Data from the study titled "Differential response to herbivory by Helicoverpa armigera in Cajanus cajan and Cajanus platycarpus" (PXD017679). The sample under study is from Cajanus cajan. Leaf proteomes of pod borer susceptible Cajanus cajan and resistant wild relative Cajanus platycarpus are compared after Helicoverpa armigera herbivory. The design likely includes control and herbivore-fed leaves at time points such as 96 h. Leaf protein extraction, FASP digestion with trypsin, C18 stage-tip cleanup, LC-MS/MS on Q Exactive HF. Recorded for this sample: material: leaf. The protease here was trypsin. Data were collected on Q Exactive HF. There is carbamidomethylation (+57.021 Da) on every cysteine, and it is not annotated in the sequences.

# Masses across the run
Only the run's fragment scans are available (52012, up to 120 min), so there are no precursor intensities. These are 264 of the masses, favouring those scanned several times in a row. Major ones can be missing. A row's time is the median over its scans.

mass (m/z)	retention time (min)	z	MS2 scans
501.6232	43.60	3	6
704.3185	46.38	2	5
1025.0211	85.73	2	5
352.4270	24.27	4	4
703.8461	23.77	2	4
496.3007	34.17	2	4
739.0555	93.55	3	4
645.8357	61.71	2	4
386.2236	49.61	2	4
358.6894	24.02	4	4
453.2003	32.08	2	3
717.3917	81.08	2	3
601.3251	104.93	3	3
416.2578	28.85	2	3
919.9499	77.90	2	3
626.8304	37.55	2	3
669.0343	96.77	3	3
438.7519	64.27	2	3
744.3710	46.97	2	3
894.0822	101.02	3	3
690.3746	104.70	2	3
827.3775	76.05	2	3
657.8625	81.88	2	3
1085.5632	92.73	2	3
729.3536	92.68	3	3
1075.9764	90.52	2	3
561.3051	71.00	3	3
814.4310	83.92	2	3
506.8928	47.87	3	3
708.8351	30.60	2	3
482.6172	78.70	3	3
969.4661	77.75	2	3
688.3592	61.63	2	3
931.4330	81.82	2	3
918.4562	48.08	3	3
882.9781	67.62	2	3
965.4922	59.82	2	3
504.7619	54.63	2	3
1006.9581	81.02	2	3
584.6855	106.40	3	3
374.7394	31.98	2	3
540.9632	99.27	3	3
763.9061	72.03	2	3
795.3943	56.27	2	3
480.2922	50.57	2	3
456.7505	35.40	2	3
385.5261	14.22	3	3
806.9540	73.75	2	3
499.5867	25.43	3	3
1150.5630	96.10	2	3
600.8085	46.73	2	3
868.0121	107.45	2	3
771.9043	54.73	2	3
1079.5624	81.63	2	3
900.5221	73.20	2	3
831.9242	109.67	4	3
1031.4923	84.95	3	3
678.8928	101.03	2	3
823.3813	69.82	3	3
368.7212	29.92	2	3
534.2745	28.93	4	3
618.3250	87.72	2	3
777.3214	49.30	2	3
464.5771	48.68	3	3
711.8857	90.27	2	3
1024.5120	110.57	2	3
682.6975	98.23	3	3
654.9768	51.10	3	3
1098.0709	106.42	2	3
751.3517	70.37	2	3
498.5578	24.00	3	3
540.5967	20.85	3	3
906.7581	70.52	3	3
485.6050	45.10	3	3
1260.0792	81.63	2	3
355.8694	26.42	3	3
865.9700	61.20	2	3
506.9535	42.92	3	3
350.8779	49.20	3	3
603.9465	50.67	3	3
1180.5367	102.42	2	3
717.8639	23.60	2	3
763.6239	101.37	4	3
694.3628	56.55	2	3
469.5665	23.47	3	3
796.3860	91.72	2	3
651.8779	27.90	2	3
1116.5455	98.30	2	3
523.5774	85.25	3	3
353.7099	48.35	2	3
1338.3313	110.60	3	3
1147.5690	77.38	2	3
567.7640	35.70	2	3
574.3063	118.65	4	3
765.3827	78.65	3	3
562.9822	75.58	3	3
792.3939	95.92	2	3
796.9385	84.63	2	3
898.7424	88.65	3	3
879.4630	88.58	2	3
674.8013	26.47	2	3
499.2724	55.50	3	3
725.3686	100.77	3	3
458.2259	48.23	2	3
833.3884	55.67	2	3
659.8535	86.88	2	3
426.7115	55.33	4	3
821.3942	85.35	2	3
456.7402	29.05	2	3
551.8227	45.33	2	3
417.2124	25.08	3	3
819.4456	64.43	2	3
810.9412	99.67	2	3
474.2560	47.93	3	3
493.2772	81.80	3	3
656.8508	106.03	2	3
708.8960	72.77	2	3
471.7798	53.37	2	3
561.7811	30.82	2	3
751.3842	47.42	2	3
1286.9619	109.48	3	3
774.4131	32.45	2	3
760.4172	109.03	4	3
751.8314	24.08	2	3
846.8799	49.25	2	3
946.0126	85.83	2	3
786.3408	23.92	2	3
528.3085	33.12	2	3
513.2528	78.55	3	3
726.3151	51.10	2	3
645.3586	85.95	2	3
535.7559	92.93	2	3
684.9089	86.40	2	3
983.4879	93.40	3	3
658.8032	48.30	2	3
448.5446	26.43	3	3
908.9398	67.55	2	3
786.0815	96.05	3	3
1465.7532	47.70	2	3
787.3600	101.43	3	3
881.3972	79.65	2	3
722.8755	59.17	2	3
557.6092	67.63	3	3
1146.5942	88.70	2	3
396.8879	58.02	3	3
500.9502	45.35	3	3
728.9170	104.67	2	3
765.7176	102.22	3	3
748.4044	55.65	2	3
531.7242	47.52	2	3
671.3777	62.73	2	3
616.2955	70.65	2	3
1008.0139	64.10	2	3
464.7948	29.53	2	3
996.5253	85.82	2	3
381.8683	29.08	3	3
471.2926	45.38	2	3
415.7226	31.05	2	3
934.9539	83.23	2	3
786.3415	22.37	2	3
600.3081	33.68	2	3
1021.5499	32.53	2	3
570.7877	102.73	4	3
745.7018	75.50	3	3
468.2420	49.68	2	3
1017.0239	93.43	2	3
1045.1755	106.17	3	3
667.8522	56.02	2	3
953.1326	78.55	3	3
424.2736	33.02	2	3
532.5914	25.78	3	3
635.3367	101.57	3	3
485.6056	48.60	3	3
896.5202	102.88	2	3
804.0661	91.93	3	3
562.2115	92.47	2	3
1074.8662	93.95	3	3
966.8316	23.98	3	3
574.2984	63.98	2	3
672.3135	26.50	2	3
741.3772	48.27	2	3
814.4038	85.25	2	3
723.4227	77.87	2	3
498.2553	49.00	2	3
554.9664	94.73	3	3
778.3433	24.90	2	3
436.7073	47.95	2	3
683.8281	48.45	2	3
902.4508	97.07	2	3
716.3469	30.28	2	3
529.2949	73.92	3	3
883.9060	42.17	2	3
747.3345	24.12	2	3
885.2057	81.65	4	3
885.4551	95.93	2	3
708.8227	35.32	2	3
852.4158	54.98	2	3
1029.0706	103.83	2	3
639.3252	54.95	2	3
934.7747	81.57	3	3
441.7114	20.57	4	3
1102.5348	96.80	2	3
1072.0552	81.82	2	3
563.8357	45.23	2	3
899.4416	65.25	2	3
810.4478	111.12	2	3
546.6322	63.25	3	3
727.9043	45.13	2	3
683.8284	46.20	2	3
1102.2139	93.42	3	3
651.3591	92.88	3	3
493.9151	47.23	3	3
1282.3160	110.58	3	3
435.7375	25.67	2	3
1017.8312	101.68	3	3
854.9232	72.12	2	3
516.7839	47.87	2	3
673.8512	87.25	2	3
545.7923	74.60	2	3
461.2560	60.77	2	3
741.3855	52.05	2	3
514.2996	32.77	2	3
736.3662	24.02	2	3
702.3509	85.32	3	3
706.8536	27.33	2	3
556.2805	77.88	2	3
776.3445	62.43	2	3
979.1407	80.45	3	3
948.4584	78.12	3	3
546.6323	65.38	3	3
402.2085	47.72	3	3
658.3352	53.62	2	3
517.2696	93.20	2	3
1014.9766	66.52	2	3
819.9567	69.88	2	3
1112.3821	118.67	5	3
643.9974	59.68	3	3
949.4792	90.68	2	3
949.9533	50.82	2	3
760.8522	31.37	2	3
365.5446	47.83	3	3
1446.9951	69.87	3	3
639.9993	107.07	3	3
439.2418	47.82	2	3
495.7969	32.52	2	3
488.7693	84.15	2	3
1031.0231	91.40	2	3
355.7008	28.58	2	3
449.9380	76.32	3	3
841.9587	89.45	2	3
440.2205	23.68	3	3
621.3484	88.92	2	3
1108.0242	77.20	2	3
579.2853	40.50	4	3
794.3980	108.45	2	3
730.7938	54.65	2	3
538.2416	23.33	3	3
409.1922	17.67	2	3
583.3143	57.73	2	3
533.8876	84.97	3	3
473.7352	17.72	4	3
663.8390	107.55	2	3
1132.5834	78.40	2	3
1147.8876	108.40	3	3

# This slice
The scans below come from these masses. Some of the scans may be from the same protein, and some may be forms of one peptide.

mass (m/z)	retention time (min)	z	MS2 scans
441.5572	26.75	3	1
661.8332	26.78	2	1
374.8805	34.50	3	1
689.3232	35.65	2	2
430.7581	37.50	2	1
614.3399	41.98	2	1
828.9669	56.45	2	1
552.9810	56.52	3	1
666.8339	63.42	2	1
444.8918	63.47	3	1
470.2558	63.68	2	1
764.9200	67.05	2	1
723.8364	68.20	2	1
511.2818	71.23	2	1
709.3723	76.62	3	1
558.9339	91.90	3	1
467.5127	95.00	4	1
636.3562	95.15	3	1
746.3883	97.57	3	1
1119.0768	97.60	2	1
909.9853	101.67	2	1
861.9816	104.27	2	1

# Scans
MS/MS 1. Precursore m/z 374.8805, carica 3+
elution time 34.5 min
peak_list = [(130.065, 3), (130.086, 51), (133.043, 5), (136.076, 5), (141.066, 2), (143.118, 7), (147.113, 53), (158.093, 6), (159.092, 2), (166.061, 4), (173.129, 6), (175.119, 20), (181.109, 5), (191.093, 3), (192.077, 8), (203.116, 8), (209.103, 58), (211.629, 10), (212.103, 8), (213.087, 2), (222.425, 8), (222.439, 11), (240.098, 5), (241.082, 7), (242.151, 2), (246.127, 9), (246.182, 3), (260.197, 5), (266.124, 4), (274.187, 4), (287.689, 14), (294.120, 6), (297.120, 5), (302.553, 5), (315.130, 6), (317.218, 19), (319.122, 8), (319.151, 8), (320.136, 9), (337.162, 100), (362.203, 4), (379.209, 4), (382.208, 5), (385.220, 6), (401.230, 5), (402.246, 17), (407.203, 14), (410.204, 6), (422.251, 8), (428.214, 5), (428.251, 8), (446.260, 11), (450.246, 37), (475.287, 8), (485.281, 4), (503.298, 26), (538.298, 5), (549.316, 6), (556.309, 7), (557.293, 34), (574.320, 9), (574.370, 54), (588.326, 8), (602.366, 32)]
Candidate: AHQLVQEGLK (confident)
Fragment annotation:
* 130.09 = y1-NH3
* 147.11 = y1
* 181.11 = a2
* 191.09 = b2-H2O
* 209.10 = b2
* 242.15 = internal-QL
* 260.20 = y2
* 266.12 = internal-HQ
* 297.12 = internal-QEG-H2O
* 315.13 = internal-QEG
* 317.22 = y3
* 319.15 = b3-H2O
* 320.14 = b3-NH3
* 337.16 = b3
* 379.21 = internal-HQL
* 422.25 = a4
* 428.21 = internal-QEGL
* 428.25 = y4-H2O
* 446.26 = y4
* 450.25 = b4
* 549.32 = b5
* 556.31 = y5-H2O
* 557.29 = y5-NH3
* 574.32 = y5

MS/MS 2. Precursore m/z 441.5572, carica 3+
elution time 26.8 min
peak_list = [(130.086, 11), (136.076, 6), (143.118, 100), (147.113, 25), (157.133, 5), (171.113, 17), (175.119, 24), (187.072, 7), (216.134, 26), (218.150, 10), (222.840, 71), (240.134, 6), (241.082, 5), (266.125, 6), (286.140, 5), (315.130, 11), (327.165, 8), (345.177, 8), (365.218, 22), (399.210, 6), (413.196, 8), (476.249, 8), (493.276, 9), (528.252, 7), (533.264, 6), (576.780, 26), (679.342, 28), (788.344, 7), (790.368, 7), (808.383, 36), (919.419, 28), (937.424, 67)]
Candidate: AVSKEEGEQFAK (confident)
Fragment annotation:
* 130.09 = y1-NH3
* 143.12 = a2
* 147.11 = y1
* 171.11 = b2
* 187.07 = internal-EG
* 216.13 = internal-SK
* 218.15 = y2
* 240.13 = b3-H2O
* 315.13 = internal-GEQ
* 327.17 = internal-SKE-H2O
* 345.18 = internal-SKE
* 365.22 = y3
* 476.25 = y4-NH3
* 493.28 = y4
* 533.26 = y9^2+
* 576.78 = y10^2+
* 679.34 = y6
* 790.37 = y7-H2O
* 808.38 = y7
* 919.42 = y8-H2O
* 937.42 = y8

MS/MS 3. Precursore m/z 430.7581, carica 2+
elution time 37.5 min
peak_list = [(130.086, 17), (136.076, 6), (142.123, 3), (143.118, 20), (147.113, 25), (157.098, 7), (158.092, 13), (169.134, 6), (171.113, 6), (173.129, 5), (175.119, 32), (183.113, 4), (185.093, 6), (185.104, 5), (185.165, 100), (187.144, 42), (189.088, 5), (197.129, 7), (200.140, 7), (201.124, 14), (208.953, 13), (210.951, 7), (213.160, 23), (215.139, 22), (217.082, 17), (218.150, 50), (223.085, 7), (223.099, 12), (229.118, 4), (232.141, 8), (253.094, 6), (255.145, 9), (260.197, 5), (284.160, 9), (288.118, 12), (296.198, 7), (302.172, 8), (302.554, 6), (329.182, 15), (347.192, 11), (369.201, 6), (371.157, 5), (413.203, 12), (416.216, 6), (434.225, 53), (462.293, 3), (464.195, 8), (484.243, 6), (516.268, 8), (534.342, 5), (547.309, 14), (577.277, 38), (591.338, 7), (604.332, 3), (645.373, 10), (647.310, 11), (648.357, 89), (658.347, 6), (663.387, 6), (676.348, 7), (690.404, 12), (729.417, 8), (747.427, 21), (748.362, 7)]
Candidate: IVTISEAK (confident)
Fragment annotation:
* 130.09 = y1-NH3
* 147.11 = y1
* 185.17 = a2
* 189.09 = internal-SE-CO
* 200.14 = y2-H2O
* 201.12 = y2-NH3
* 213.16 = b2
* 217.08 = internal-SE
* 218.15 = y2
* 284.16 = internal-TIS-H2O
* 288.12 = internal-SEA
* 296.20 = b3-H2O
* 302.17 = internal-TIS
* 329.18 = y3-H2O
* 347.19 = y3
* 416.22 = y4-H2O
* 434.23 = y4
* 547.31 = y5
* 648.36 = y6
* 729.42 = y7-H2O
* 747.43 = y7
Further peaks fit a co-eluting peptide: LTMFHGR [z=2] - y1 175.12, b2 215.14, y2 232.14, y3 369.20, y4 516.27, y5 647.31, y6 748.36

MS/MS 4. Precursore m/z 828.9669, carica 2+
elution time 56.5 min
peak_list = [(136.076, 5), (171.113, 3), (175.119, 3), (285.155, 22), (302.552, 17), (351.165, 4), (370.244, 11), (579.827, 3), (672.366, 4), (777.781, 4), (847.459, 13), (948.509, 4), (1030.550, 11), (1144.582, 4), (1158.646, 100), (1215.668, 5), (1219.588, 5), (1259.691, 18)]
Candidate: LGNITPLTGTSGEIRK (fairly confident)
Fragment annotation:
* 171.11 = b2
* 285.16 = b3
* 579.83 = y11^2+
* 672.37 = y6-NH3
* 847.46 = y8
* 948.51 = y9
* 1158.65 = y11
* 1259.69 = y12

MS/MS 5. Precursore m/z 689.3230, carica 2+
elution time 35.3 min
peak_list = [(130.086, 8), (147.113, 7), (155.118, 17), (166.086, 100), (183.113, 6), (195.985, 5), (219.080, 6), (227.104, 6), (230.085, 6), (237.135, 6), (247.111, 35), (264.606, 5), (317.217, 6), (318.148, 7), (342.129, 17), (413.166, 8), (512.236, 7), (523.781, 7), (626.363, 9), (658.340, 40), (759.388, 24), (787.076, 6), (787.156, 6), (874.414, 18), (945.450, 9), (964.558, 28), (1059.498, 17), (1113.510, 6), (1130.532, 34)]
Candidate: none found

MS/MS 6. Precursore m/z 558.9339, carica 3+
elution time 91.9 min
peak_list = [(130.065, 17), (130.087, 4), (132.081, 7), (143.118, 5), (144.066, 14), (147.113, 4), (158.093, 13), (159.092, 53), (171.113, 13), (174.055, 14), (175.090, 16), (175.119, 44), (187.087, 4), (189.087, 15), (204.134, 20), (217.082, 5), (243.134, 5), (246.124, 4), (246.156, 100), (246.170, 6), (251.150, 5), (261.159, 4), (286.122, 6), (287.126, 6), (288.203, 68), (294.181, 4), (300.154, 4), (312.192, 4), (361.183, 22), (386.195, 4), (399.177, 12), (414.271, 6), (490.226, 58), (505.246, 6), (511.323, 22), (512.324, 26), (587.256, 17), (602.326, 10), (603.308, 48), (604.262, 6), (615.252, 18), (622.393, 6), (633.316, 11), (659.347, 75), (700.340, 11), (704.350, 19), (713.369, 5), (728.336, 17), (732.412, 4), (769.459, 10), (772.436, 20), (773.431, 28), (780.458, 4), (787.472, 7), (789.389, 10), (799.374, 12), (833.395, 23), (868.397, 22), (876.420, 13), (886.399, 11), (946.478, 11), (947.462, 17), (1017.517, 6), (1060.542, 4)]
Candidate: DTFNHLASWLEDAR (confident)
Fragment annotation:
* 158.09 = y1-NH3
* 159.09 = immonium W
* 175.12 = y1
* 189.09 = a2
* 217.08 = b2
* 243.13 = internal-LE
* 246.16 = y2
* 251.15 = internal-HL
* 361.18 = y3
* 386.20 = y6-H2O^2+
* 399.18 = internal-FNH
* 490.23 = y4
* 587.26 = a5
* 603.31 = y5
* 615.25 = b5
* 700.34 = a6
* 728.34 = b6
* 789.39 = y6
* 799.37 = b7
* 868.40 = b8-H2O
* 876.42 = y7
* 886.40 = b8
* 947.46 = y8
* 1060.54 = y9
Further peaks fit a co-eluting peptide: VKTPTLFLLGAQDLR [z=3] - y2 288.20, y5 602.33, y6 659.35, y7 772.44, b7 787.47

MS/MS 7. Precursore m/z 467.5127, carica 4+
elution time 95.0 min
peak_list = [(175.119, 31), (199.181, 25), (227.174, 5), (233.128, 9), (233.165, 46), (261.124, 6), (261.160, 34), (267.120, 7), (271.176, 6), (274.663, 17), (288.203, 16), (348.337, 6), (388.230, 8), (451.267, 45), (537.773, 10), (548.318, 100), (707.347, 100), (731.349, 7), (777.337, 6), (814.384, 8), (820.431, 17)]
Candidate: none found

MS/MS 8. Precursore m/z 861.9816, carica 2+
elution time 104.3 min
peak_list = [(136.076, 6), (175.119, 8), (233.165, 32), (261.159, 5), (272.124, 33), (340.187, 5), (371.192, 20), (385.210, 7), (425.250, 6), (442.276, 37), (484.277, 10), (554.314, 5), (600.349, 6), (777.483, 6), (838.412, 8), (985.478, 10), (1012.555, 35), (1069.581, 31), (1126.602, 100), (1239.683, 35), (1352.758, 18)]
Candidate: DGVVLLGGPSWTVPLGR (confident)
Fragment annotation:
* 175.12 = y1
* 272.12 = b3
* 371.19 = b4
* 425.25 = y4-NH3
* 442.28 = y4
* 484.28 = b5
* 1012.56 = y9
* 1069.58 = y10
* 1126.60 = y11
* 1239.68 = y12
* 1352.76 = y13

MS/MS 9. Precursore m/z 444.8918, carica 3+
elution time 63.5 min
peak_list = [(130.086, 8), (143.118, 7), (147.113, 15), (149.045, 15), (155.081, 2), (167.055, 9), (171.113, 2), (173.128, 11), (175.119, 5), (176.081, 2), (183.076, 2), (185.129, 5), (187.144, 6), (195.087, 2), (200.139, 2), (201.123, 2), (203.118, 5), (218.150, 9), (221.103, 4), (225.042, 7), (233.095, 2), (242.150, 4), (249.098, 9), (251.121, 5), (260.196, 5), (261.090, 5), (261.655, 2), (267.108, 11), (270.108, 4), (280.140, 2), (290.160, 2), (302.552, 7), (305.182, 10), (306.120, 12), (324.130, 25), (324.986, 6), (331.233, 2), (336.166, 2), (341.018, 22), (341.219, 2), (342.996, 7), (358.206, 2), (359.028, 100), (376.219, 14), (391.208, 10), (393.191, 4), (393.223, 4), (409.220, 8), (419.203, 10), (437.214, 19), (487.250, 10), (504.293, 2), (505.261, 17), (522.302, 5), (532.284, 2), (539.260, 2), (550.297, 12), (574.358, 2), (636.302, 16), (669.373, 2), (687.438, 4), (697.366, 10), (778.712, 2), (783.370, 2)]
Candidate: EHGLIFMEASAK (confident)
Fragment annotation:
* 130.09 = y1-NH3
* 143.12 = internal-GL-CO
* 147.11 = y1
* 171.11 = internal-GL
* 195.09 = internal-HG
* 200.14 = y2-H2O
* 201.12 = y2-NH3
* 218.15 = y2
* 233.10 = internal-ME-CO
* 249.10 = b2-H2O
* 261.09 = internal-ME
* 267.11 = b2
* 305.18 = y3
* 306.12 = b3-H2O
* 324.13 = b3
* 358.21 = y4-H2O
* 376.22 = y4
* 409.22 = a4
* 419.20 = b4-H2O
* 437.21 = b4
* 487.25 = y5-H2O
* 505.26 = y5
* 522.30 = a5
* 532.28 = b5-H2O
* 550.30 = b5
* 636.30 = y6
* 669.37 = a6
* 697.37 = b6
* 783.37 = y7

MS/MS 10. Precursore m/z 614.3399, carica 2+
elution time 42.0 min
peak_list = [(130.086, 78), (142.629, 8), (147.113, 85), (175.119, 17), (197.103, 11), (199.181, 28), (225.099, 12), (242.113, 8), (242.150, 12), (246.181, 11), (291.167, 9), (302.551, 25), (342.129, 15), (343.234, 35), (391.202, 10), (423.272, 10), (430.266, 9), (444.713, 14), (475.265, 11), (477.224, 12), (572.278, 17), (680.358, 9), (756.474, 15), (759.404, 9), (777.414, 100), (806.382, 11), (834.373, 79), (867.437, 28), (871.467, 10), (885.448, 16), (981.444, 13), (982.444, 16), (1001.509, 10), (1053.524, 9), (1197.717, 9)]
Candidate: LLSHPSYSPVK (confident)
Fragment annotation:
* 130.09 = y1-NH3
* 147.11 = y1
* 197.10 = internal-SH-CO
* 199.18 = a2
* 225.10 = internal-SH
* 246.18 = y2
* 343.23 = y3
* 430.27 = y4
* 680.36 = y6
* 759.40 = y7-H2O
* 777.41 = y7
* 867.44 = b8-H2O
* 885.45 = b8
* 1001.51 = y9

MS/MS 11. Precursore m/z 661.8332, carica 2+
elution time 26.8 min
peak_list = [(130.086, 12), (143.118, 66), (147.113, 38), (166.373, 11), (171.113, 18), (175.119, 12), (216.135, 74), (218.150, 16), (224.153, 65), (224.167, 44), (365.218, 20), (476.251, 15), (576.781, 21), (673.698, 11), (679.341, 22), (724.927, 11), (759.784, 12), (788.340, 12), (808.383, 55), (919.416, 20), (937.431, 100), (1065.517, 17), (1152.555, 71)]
Same neutral mass as scan 2, at another charge and at about the same time. The peaks in common include that scan's b2, y1, y2, y3, y6, y7, y8 and y10^2+.
Candidate: AVSKEEGEQFAK (confident)
Fragment annotation:
* 130.09 = y1-NH3
* 143.12 = a2
* 147.11 = y1
* 171.11 = b2
* 216.14 = internal-SK
* 218.15 = y2
* 365.22 = y3
* 476.25 = y4-NH3
* 576.78 = y10^2+
* 679.34 = y6
* 808.38 = y7
* 919.42 = y8-H2O
* 937.43 = y8
* 1065.52 = y9
* 1152.56 = y10

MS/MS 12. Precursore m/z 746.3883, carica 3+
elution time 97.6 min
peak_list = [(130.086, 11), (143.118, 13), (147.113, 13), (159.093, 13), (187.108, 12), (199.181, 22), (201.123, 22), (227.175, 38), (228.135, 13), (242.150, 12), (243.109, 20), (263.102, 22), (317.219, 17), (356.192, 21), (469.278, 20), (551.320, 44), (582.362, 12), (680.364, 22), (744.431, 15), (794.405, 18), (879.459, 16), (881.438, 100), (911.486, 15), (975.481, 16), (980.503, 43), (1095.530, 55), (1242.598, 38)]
Candidate: ILQNIQEGVFDVSNESFGIK (confident)
Fragment annotation:
* 130.09 = y1-NH3
* 147.11 = y1
* 187.11 = internal-VS
* 199.18 = a2
* 227.18 = b2
* 228.14 = internal-NI
* 242.15 = internal-LQ
* 243.11 = internal-QN
* 263.10 = internal-FD
* 317.22 = y3
* 356.19 = internal-LQN
* 469.28 = b4
* 551.32 = y5
* 582.36 = b5
* 680.36 = y6
* 794.41 = y7
* 879.46 = b8-NH3
* 881.44 = y8
* 980.50 = y9
* 1095.53 = y10
* 1242.60 = y11

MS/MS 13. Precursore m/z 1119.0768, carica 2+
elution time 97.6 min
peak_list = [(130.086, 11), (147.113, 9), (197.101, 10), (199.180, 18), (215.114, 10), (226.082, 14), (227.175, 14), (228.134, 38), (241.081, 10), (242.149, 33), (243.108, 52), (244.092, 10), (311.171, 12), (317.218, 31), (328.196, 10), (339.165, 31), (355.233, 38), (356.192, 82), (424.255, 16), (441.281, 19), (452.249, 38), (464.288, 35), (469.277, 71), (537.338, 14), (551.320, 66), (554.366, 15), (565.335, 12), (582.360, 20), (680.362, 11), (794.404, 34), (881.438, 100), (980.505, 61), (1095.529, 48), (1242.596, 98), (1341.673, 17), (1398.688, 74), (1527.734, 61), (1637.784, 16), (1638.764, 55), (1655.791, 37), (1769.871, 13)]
Same neutral mass as scan 12, at another charge and at about the same time. Shared peaks include scan 12's y3, y5, y6, y7, y8, y9, y10 and y11.
Candidate: ILQNIQEGVFDVSNESFGIK (confident)
Fragment annotation:
* 130.09 = y1-NH3
* 147.11 = y1
* 199.18 = a2
* 215.11 = internal-QN-CO
* 226.08 = internal-NE-H2O
* 227.18 = b2
* 228.13 = internal-NI
* 242.15 = internal-LQ
* 243.11 = internal-QN
* 244.09 = internal-NE
* 317.22 = y3
* 355.23 = b3
* 356.19 = internal-LQN
* 441.28 = a4
* 452.25 = b4-NH3
* 464.29 = y4
* 469.28 = b4
* 551.32 = y5
* 554.37 = a5
* 565.34 = b5-NH3
* 582.36 = b5
* 680.36 = y6
* 794.40 = y7
* 881.44 = y8
* 980.51 = y9
* 1095.53 = y10
* 1242.60 = y11
* 1341.67 = y12
* 1398.69 = y13
* 1527.73 = y14
* 1637.78 = y15-H2O
* 1638.76 = y15-NH3
* 1655.79 = y15

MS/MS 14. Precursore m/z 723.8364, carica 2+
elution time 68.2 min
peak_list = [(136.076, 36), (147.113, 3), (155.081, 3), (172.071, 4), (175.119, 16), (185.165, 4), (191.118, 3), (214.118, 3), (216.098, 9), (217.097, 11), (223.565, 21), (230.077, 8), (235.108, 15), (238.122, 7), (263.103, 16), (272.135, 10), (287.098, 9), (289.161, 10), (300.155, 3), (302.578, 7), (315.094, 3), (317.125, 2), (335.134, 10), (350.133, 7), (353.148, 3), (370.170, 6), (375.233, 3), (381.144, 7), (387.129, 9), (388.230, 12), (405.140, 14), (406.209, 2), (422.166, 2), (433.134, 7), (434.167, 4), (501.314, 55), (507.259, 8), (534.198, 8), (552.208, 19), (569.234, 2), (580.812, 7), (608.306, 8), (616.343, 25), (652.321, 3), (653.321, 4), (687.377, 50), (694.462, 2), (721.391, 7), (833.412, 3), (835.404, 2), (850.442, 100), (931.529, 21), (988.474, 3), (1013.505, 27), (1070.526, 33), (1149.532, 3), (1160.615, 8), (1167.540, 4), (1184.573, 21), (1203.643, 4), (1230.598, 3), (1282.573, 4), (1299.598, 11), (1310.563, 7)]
Candidate: FDNGYYADLVNR (confident)
Fragment annotation:
* 136.08 = immonium Y
* 172.07 = internal-NG
* 175.12 = y1
* 214.12 = internal-VN
* 230.08 = internal-DN
* 235.11 = a2
* 263.10 = b2
* 272.14 = y2-NH3
* 287.10 = internal-DNG
* 289.16 = y2
* 300.16 = internal-ADL
* 335.13 = internal-NGY
* 350.13 = internal-YAD
* 388.23 = y3
* 434.17 = b4
* 501.31 = y4
* 507.26 = y8^2+
* 616.34 = y5
* 687.38 = y6
* 833.41 = y7-NH3
* 850.44 = y7
* 1013.51 = y8
* 1070.53 = y9
* 1167.54 = y10-NH3
* 1184.57 = y10
* 1282.57 = y11-NH3
* 1299.60 = y11
Further peaks fit a co-eluting peptide: FPGSQPILTTQMK [z=2] - y1 147.11, y3 406.21, y5 608.31, y6 721.39, y8 931.53, y11 1203.64

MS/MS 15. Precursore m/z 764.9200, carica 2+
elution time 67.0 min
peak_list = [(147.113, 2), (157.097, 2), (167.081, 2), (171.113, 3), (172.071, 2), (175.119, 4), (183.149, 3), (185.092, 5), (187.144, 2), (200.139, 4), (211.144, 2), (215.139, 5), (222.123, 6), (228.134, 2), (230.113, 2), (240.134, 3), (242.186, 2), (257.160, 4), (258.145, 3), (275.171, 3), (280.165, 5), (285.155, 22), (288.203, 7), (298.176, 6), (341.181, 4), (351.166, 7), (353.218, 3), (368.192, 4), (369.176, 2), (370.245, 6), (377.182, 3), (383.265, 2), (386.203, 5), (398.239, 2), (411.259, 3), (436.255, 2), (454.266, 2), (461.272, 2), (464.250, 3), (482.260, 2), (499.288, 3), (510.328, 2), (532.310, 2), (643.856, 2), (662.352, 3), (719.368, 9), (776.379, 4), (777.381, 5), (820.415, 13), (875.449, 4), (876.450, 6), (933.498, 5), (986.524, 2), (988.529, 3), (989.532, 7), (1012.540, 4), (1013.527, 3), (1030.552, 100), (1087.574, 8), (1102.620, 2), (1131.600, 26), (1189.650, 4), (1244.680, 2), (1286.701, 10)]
Relative to scan 4, the neutral mass is about 128.09 Da lighter. Shared peaks include that scan's b2 and b3. Shifted by that mass: that scan's y8 to 719.37 (y7 here), y9 to 820.42 (y8 here), y11 to 1030.55 (y10 here), y12 to 1131.60 (y11 here).
Candidate: LGNITPLTGTSGEIR (confident)
Fragment annotation:
* 171.11 = b2
* 172.07 = internal-GN
* 175.12 = y1
* 183.15 = internal-PL-CO
* 187.14 = internal-IT-CO
* 200.14 = internal-NI-CO
* 211.14 = internal-PL
* 215.14 = internal-IT
* 228.13 = internal-NI
* 257.16 = a3
* 285.16 = b3
* 288.20 = y2
* 370.25 = a4
* 386.20 = internal-GNIT
* 398.24 = b4
* 482.26 = b5-NH3
* 499.29 = b5
* 662.35 = y6
* 719.37 = y7
* 820.42 = y8
* 933.50 = y9
* 1012.54 = y10-H2O
* 1013.53 = y10-NH3
* 1030.55 = y10
* 1131.60 = y11
* 1244.68 = y12
Further peaks fit a co-eluting peptide: KLPSILVDEASVQK [z=2] - y1 147.11, b2 242.19, y2 275.17, y4 461.27, y5 532.31, y7 776.38, y8 875.45, y9 988.53

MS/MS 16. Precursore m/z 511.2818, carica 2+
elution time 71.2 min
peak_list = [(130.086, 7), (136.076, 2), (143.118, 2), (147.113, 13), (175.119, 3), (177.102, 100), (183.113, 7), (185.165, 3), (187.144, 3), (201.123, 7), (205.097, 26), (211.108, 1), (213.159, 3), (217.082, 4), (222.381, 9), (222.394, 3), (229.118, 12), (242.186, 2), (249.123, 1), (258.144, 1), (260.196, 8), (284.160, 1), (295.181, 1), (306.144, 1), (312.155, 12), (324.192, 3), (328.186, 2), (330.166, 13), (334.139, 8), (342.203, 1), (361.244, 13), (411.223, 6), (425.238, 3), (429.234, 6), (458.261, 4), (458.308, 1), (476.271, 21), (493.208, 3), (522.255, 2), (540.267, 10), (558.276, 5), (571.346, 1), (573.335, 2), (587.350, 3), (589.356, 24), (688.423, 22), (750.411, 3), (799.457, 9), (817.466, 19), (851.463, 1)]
Candidate: GFEVIDTIK (confident)
Fragment annotation:
* 130.09 = y1-NH3
* 147.11 = y1
* 177.10 = a2
* 185.17 = internal-VI-CO
* 201.12 = internal-EV-CO
* 205.10 = b2
* 211.11 = internal-EV-H2O
* 213.16 = internal-VI
* 217.08 = internal-DT
* 229.12 = internal-EV
* 242.19 = y2-H2O
* 260.20 = y2
* 295.18 = y5^2+
* 306.14 = a3
* 312.16 = internal-IDT-H2O
* 324.19 = internal-EVI-H2O
* 328.19 = internal-VID
* 330.17 = internal-IDT
* 334.14 = b3
* 342.20 = internal-EVI
* 361.24 = y3
* 429.23 = internal-VIDT
* 458.26 = y4-H2O
* 476.27 = y4
* 571.35 = y5-H2O
* 589.36 = y5
* 688.42 = y6
* 799.46 = y7-H2O
* 817.47 = y7

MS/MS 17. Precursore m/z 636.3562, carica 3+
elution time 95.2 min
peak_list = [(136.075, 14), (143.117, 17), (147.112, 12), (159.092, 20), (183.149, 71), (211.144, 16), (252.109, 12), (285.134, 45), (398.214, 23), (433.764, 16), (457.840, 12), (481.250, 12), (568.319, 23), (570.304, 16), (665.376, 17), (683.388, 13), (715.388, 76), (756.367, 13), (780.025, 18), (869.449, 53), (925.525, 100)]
Candidate: FHTLALEGIPIFGLHNK (confident)
Fragment annotation:
* 147.11 = y1
* 183.15 = internal-IP-CO
* 211.14 = internal-IP
* 252.11 = internal-HN
* 285.13 = b2
* 398.21 = y3
* 481.25 = b4-H2O
* 568.32 = y5
* 570.30 = b5
* 665.38 = b6-H2O
* 683.39 = b6
* 715.39 = y6
* 869.45 = b8
* 925.53 = y8

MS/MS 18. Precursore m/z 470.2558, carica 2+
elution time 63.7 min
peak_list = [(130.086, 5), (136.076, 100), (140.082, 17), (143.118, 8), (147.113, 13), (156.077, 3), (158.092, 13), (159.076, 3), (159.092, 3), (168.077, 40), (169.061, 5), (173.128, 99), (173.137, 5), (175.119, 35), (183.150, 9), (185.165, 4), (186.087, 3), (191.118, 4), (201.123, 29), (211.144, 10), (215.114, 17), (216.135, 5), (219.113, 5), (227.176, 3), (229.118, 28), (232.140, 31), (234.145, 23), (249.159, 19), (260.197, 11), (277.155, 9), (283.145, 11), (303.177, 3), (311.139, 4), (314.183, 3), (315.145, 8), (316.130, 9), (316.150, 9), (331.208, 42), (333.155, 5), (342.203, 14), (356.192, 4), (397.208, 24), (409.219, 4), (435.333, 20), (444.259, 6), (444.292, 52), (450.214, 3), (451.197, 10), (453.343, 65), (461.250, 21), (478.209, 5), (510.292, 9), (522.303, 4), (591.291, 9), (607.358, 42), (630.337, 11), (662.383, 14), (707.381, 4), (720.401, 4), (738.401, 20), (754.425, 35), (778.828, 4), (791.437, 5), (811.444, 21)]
Candidate: QGFYLVGR (confident)
Fragment annotation:
* 136.08 = immonium Y
* 158.09 = a2
* 168.08 = b2-H2O
* 169.06 = b2-NH3
* 175.12 = y1
* 186.09 = b2
* 215.11 = y2-NH3
* 232.14 = y2
* 249.16 = internal-YL-CO
* 277.16 = internal-YL
* 283.15 = internal-FY-CO
* 311.14 = internal-FY
* 314.18 = y3-NH3
* 315.15 = b3-H2O
* 316.13 = b3-NH3
* 331.21 = y3
* 333.16 = b3
* 444.29 = y4
* 461.25 = precursor-H2O^2+
* 478.21 = b4-H2O
* 591.29 = b5-H2O
* 607.36 = y5
* 754.43 = y6
* 811.44 = y7

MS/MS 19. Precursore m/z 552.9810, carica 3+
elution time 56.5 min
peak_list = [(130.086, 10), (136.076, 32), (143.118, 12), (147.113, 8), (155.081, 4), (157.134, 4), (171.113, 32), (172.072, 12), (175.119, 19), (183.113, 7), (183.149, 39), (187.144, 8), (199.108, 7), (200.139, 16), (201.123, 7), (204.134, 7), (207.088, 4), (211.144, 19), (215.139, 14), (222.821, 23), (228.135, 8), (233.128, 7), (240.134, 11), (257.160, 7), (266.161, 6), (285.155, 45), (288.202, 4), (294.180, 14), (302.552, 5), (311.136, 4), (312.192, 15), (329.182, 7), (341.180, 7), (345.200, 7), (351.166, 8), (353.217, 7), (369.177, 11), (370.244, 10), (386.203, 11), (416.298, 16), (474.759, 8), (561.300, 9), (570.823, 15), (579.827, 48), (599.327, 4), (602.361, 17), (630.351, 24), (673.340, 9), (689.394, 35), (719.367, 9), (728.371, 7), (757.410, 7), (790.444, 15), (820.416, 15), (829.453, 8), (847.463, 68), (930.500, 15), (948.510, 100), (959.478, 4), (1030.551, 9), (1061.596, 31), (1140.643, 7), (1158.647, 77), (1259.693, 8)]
Same neutral mass as scan 4, in a different charge state and at about the same time. Shared peaks include that scan's b2, b3, y8, y9, y11, y11^2+ and y12.
Candidate: LGNITPLTGTSGEIRK (confident)
Fragment annotation:
* 130.09 = y1-NH3
* 143.12 = a2
* 147.11 = y1
* 171.11 = b2
* 172.07 = internal-GN
* 183.15 = internal-PL-CO
* 187.14 = internal-IT-CO
* 199.11 = internal-TP
* 200.14 = y3-NH3^2+
* 211.14 = internal-PL
* 215.14 = internal-IT
* 228.14 = internal-NI
* 257.16 = a3
* 285.16 = b3
* 294.18 = internal-ITP-H2O
* 312.19 = internal-ITP
* 329.18 = internal-NIT
* 345.20 = y6^2+
* 386.20 = internal-GNIT
* 416.30 = y3
* 474.76 = y9^2+
* 570.82 = y11-H2O^2+
* 579.83 = y11^2+
* 602.36 = y5
* 630.35 = y12^2+
* 689.39 = y6
* 790.44 = y7
* 829.45 = y8-H2O
* 847.46 = y8
* 930.50 = y9-H2O
* 948.51 = y9
* 1061.60 = y10
* 1140.64 = y11-H2O
* 1158.65 = y11
* 1259.69 = y12

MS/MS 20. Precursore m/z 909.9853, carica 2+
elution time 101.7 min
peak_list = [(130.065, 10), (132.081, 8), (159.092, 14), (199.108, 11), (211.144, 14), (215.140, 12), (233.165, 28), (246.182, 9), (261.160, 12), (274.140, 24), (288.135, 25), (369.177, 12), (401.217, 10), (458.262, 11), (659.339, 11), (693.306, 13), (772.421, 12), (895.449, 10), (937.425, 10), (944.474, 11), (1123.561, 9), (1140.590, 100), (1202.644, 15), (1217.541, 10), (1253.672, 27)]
Candidate: LFGTFLPVGDINSPDVK (confident)
Fragment annotation:
* 211.14 = internal-LP
* 233.17 = a2
* 246.18 = y2
* 261.16 = b2
* 369.18 = internal-PVGD
* 401.22 = b4-H2O
* 458.26 = y4
* 659.34 = y6
* 772.42 = y7
* 944.47 = y9
* 1123.56 = y11-NH3
* 1140.59 = y11
* 1253.67 = y12

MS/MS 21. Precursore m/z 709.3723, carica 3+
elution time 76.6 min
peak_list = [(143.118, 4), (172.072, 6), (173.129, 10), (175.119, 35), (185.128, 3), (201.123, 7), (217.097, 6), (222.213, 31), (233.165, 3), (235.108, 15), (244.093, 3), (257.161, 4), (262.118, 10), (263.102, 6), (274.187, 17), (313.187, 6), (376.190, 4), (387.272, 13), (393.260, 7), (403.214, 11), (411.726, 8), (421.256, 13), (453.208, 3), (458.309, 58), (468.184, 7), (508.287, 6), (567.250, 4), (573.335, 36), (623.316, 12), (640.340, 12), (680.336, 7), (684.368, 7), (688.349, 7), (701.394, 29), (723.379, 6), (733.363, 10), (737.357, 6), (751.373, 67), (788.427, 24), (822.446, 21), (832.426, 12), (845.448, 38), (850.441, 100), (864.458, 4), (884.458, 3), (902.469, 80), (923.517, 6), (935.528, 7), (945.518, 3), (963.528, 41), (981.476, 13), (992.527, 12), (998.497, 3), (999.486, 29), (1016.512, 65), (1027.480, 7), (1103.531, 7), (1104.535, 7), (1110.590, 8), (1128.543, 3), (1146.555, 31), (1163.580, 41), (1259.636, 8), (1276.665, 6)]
Candidate: unidentified

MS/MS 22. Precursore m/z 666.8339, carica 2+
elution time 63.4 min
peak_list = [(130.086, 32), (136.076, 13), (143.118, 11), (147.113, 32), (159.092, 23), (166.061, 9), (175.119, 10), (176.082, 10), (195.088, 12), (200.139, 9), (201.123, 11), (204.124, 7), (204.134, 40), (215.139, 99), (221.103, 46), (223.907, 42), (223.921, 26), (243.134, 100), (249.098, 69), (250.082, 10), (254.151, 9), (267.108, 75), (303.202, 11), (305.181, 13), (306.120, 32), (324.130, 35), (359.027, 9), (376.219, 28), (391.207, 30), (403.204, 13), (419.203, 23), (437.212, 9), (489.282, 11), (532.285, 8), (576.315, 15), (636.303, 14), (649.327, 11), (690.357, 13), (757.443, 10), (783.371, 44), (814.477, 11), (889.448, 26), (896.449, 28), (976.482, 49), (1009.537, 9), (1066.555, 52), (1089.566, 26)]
Same neutral mass as scan 9, in a different charge state and at about the same time. Shared peaks include scan 9's b2, b3, b4, y1, y3, y4, y6 and y7.
Candidate: EHGLIFMEASAK (confident)
Fragment annotation:
* 130.09 = y1-NH3
* 147.11 = y1
* 195.09 = internal-HG
* 200.14 = y2-H2O
* 201.12 = y2-NH3
* 249.10 = b2-H2O
* 267.11 = b2
* 305.18 = y3
* 306.12 = b3-H2O
* 324.13 = b3
* 376.22 = y4
* 419.20 = b4-H2O
* 437.21 = b4
* 532.29 = b5-H2O
* 636.30 = y6
* 783.37 = y7
* 896.45 = y8
* 1009.54 = y9
* 1066.56 = y10

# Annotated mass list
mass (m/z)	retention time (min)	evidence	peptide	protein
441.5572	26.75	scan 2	AVSKEEGEQFAK	a variant or close relative of Ras-related protein Rab-2-B (A0A151T6X4)
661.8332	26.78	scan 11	AVSKEEGEQFAK	a variant or close relative of Ras-related protein Rab-2-B (A0A151T6X4)
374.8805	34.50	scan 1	AHQLVQEGLK	Serine/threonine-protein phosphatase (A0A151RVH8)
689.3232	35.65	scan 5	unlabelled	-
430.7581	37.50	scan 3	IVTISEAK	Lactation elevated protein 1 (A0A151S9F9)
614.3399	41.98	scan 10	LLSHPSYSPVK	Lactation elevated protein 1 (A0A151S9F9)
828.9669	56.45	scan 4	LGNITPLTGTSGEIRK	peroxidase (A0A151TL42)
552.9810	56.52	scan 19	LGNITPLTGTSGEIRK	peroxidase (A0A151TL42)
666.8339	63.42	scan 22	EHGLIFMEASAK	Ras-related protein Rab-2-B (A0A151T6X4)
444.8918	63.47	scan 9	EHGLIFMEASAK	Ras-related protein Rab-2-B (A0A151T6X4)
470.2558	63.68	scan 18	QGFYLVGR	Lactation elevated protein 1 (A0A151S9F9)
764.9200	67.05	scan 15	LGNITPLTGTSGEIR	peroxidase (A0A151TL42)
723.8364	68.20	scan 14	FDNGYYADLVNR	peroxidase (A0A151TL42)
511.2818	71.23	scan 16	GFEVIDTIK	peroxidase (A0A151TL42)
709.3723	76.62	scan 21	unlabelled	-
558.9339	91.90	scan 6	DTFNHLASWLEDAR	a variant or close relative of Ras-related protein Rab-2-B (A0A151T6X4)
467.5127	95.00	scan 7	unlabelled	-
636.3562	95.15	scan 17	FHTLALEGIPIFGLHNK	Lactation elevated protein 1 (A0A151S9F9)
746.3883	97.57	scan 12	ILQNIQEGVFDVSNESFGIK	a variant or close relative of Ras-related protein Rab-2-B (A0A151T6X4)
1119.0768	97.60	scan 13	ILQNIQEGVFDVSNESFGIK	a variant or close relative of Ras-related protein Rab-2-B (A0A151T6X4)
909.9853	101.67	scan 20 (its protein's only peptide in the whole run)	LFGTFLPVGDINSPDVK	ResB-like domain-containing protein (A0A151TG87) (rests on one peptide)
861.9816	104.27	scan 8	DGVVLLGGPSWTVPLGR	peroxidase (A0A151TL42)

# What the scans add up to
- Scans 2, 6, 9, 11, 12, 13 and 22: 4 peptides of Ras-related protein Rab-2-B (KK1_017351, A0A151T6X4) or of its close relatives.
- Scans 3, 10, 17 and 18: 4 peptides of Lactation elevated protein 1 (KK1_026724, A0A151S9F9). These scans cover residues 146-156, 306-313, 379-395 and 430-437 of its 498 residues.
- Scans 4, 8, 14, 15, 16 and 19: 5 peptides of peroxidase (KK1_024107, A0A151TL42). These scans cover residues 55-63, 86-102, 200-211 and 252-267 of its 275 residues.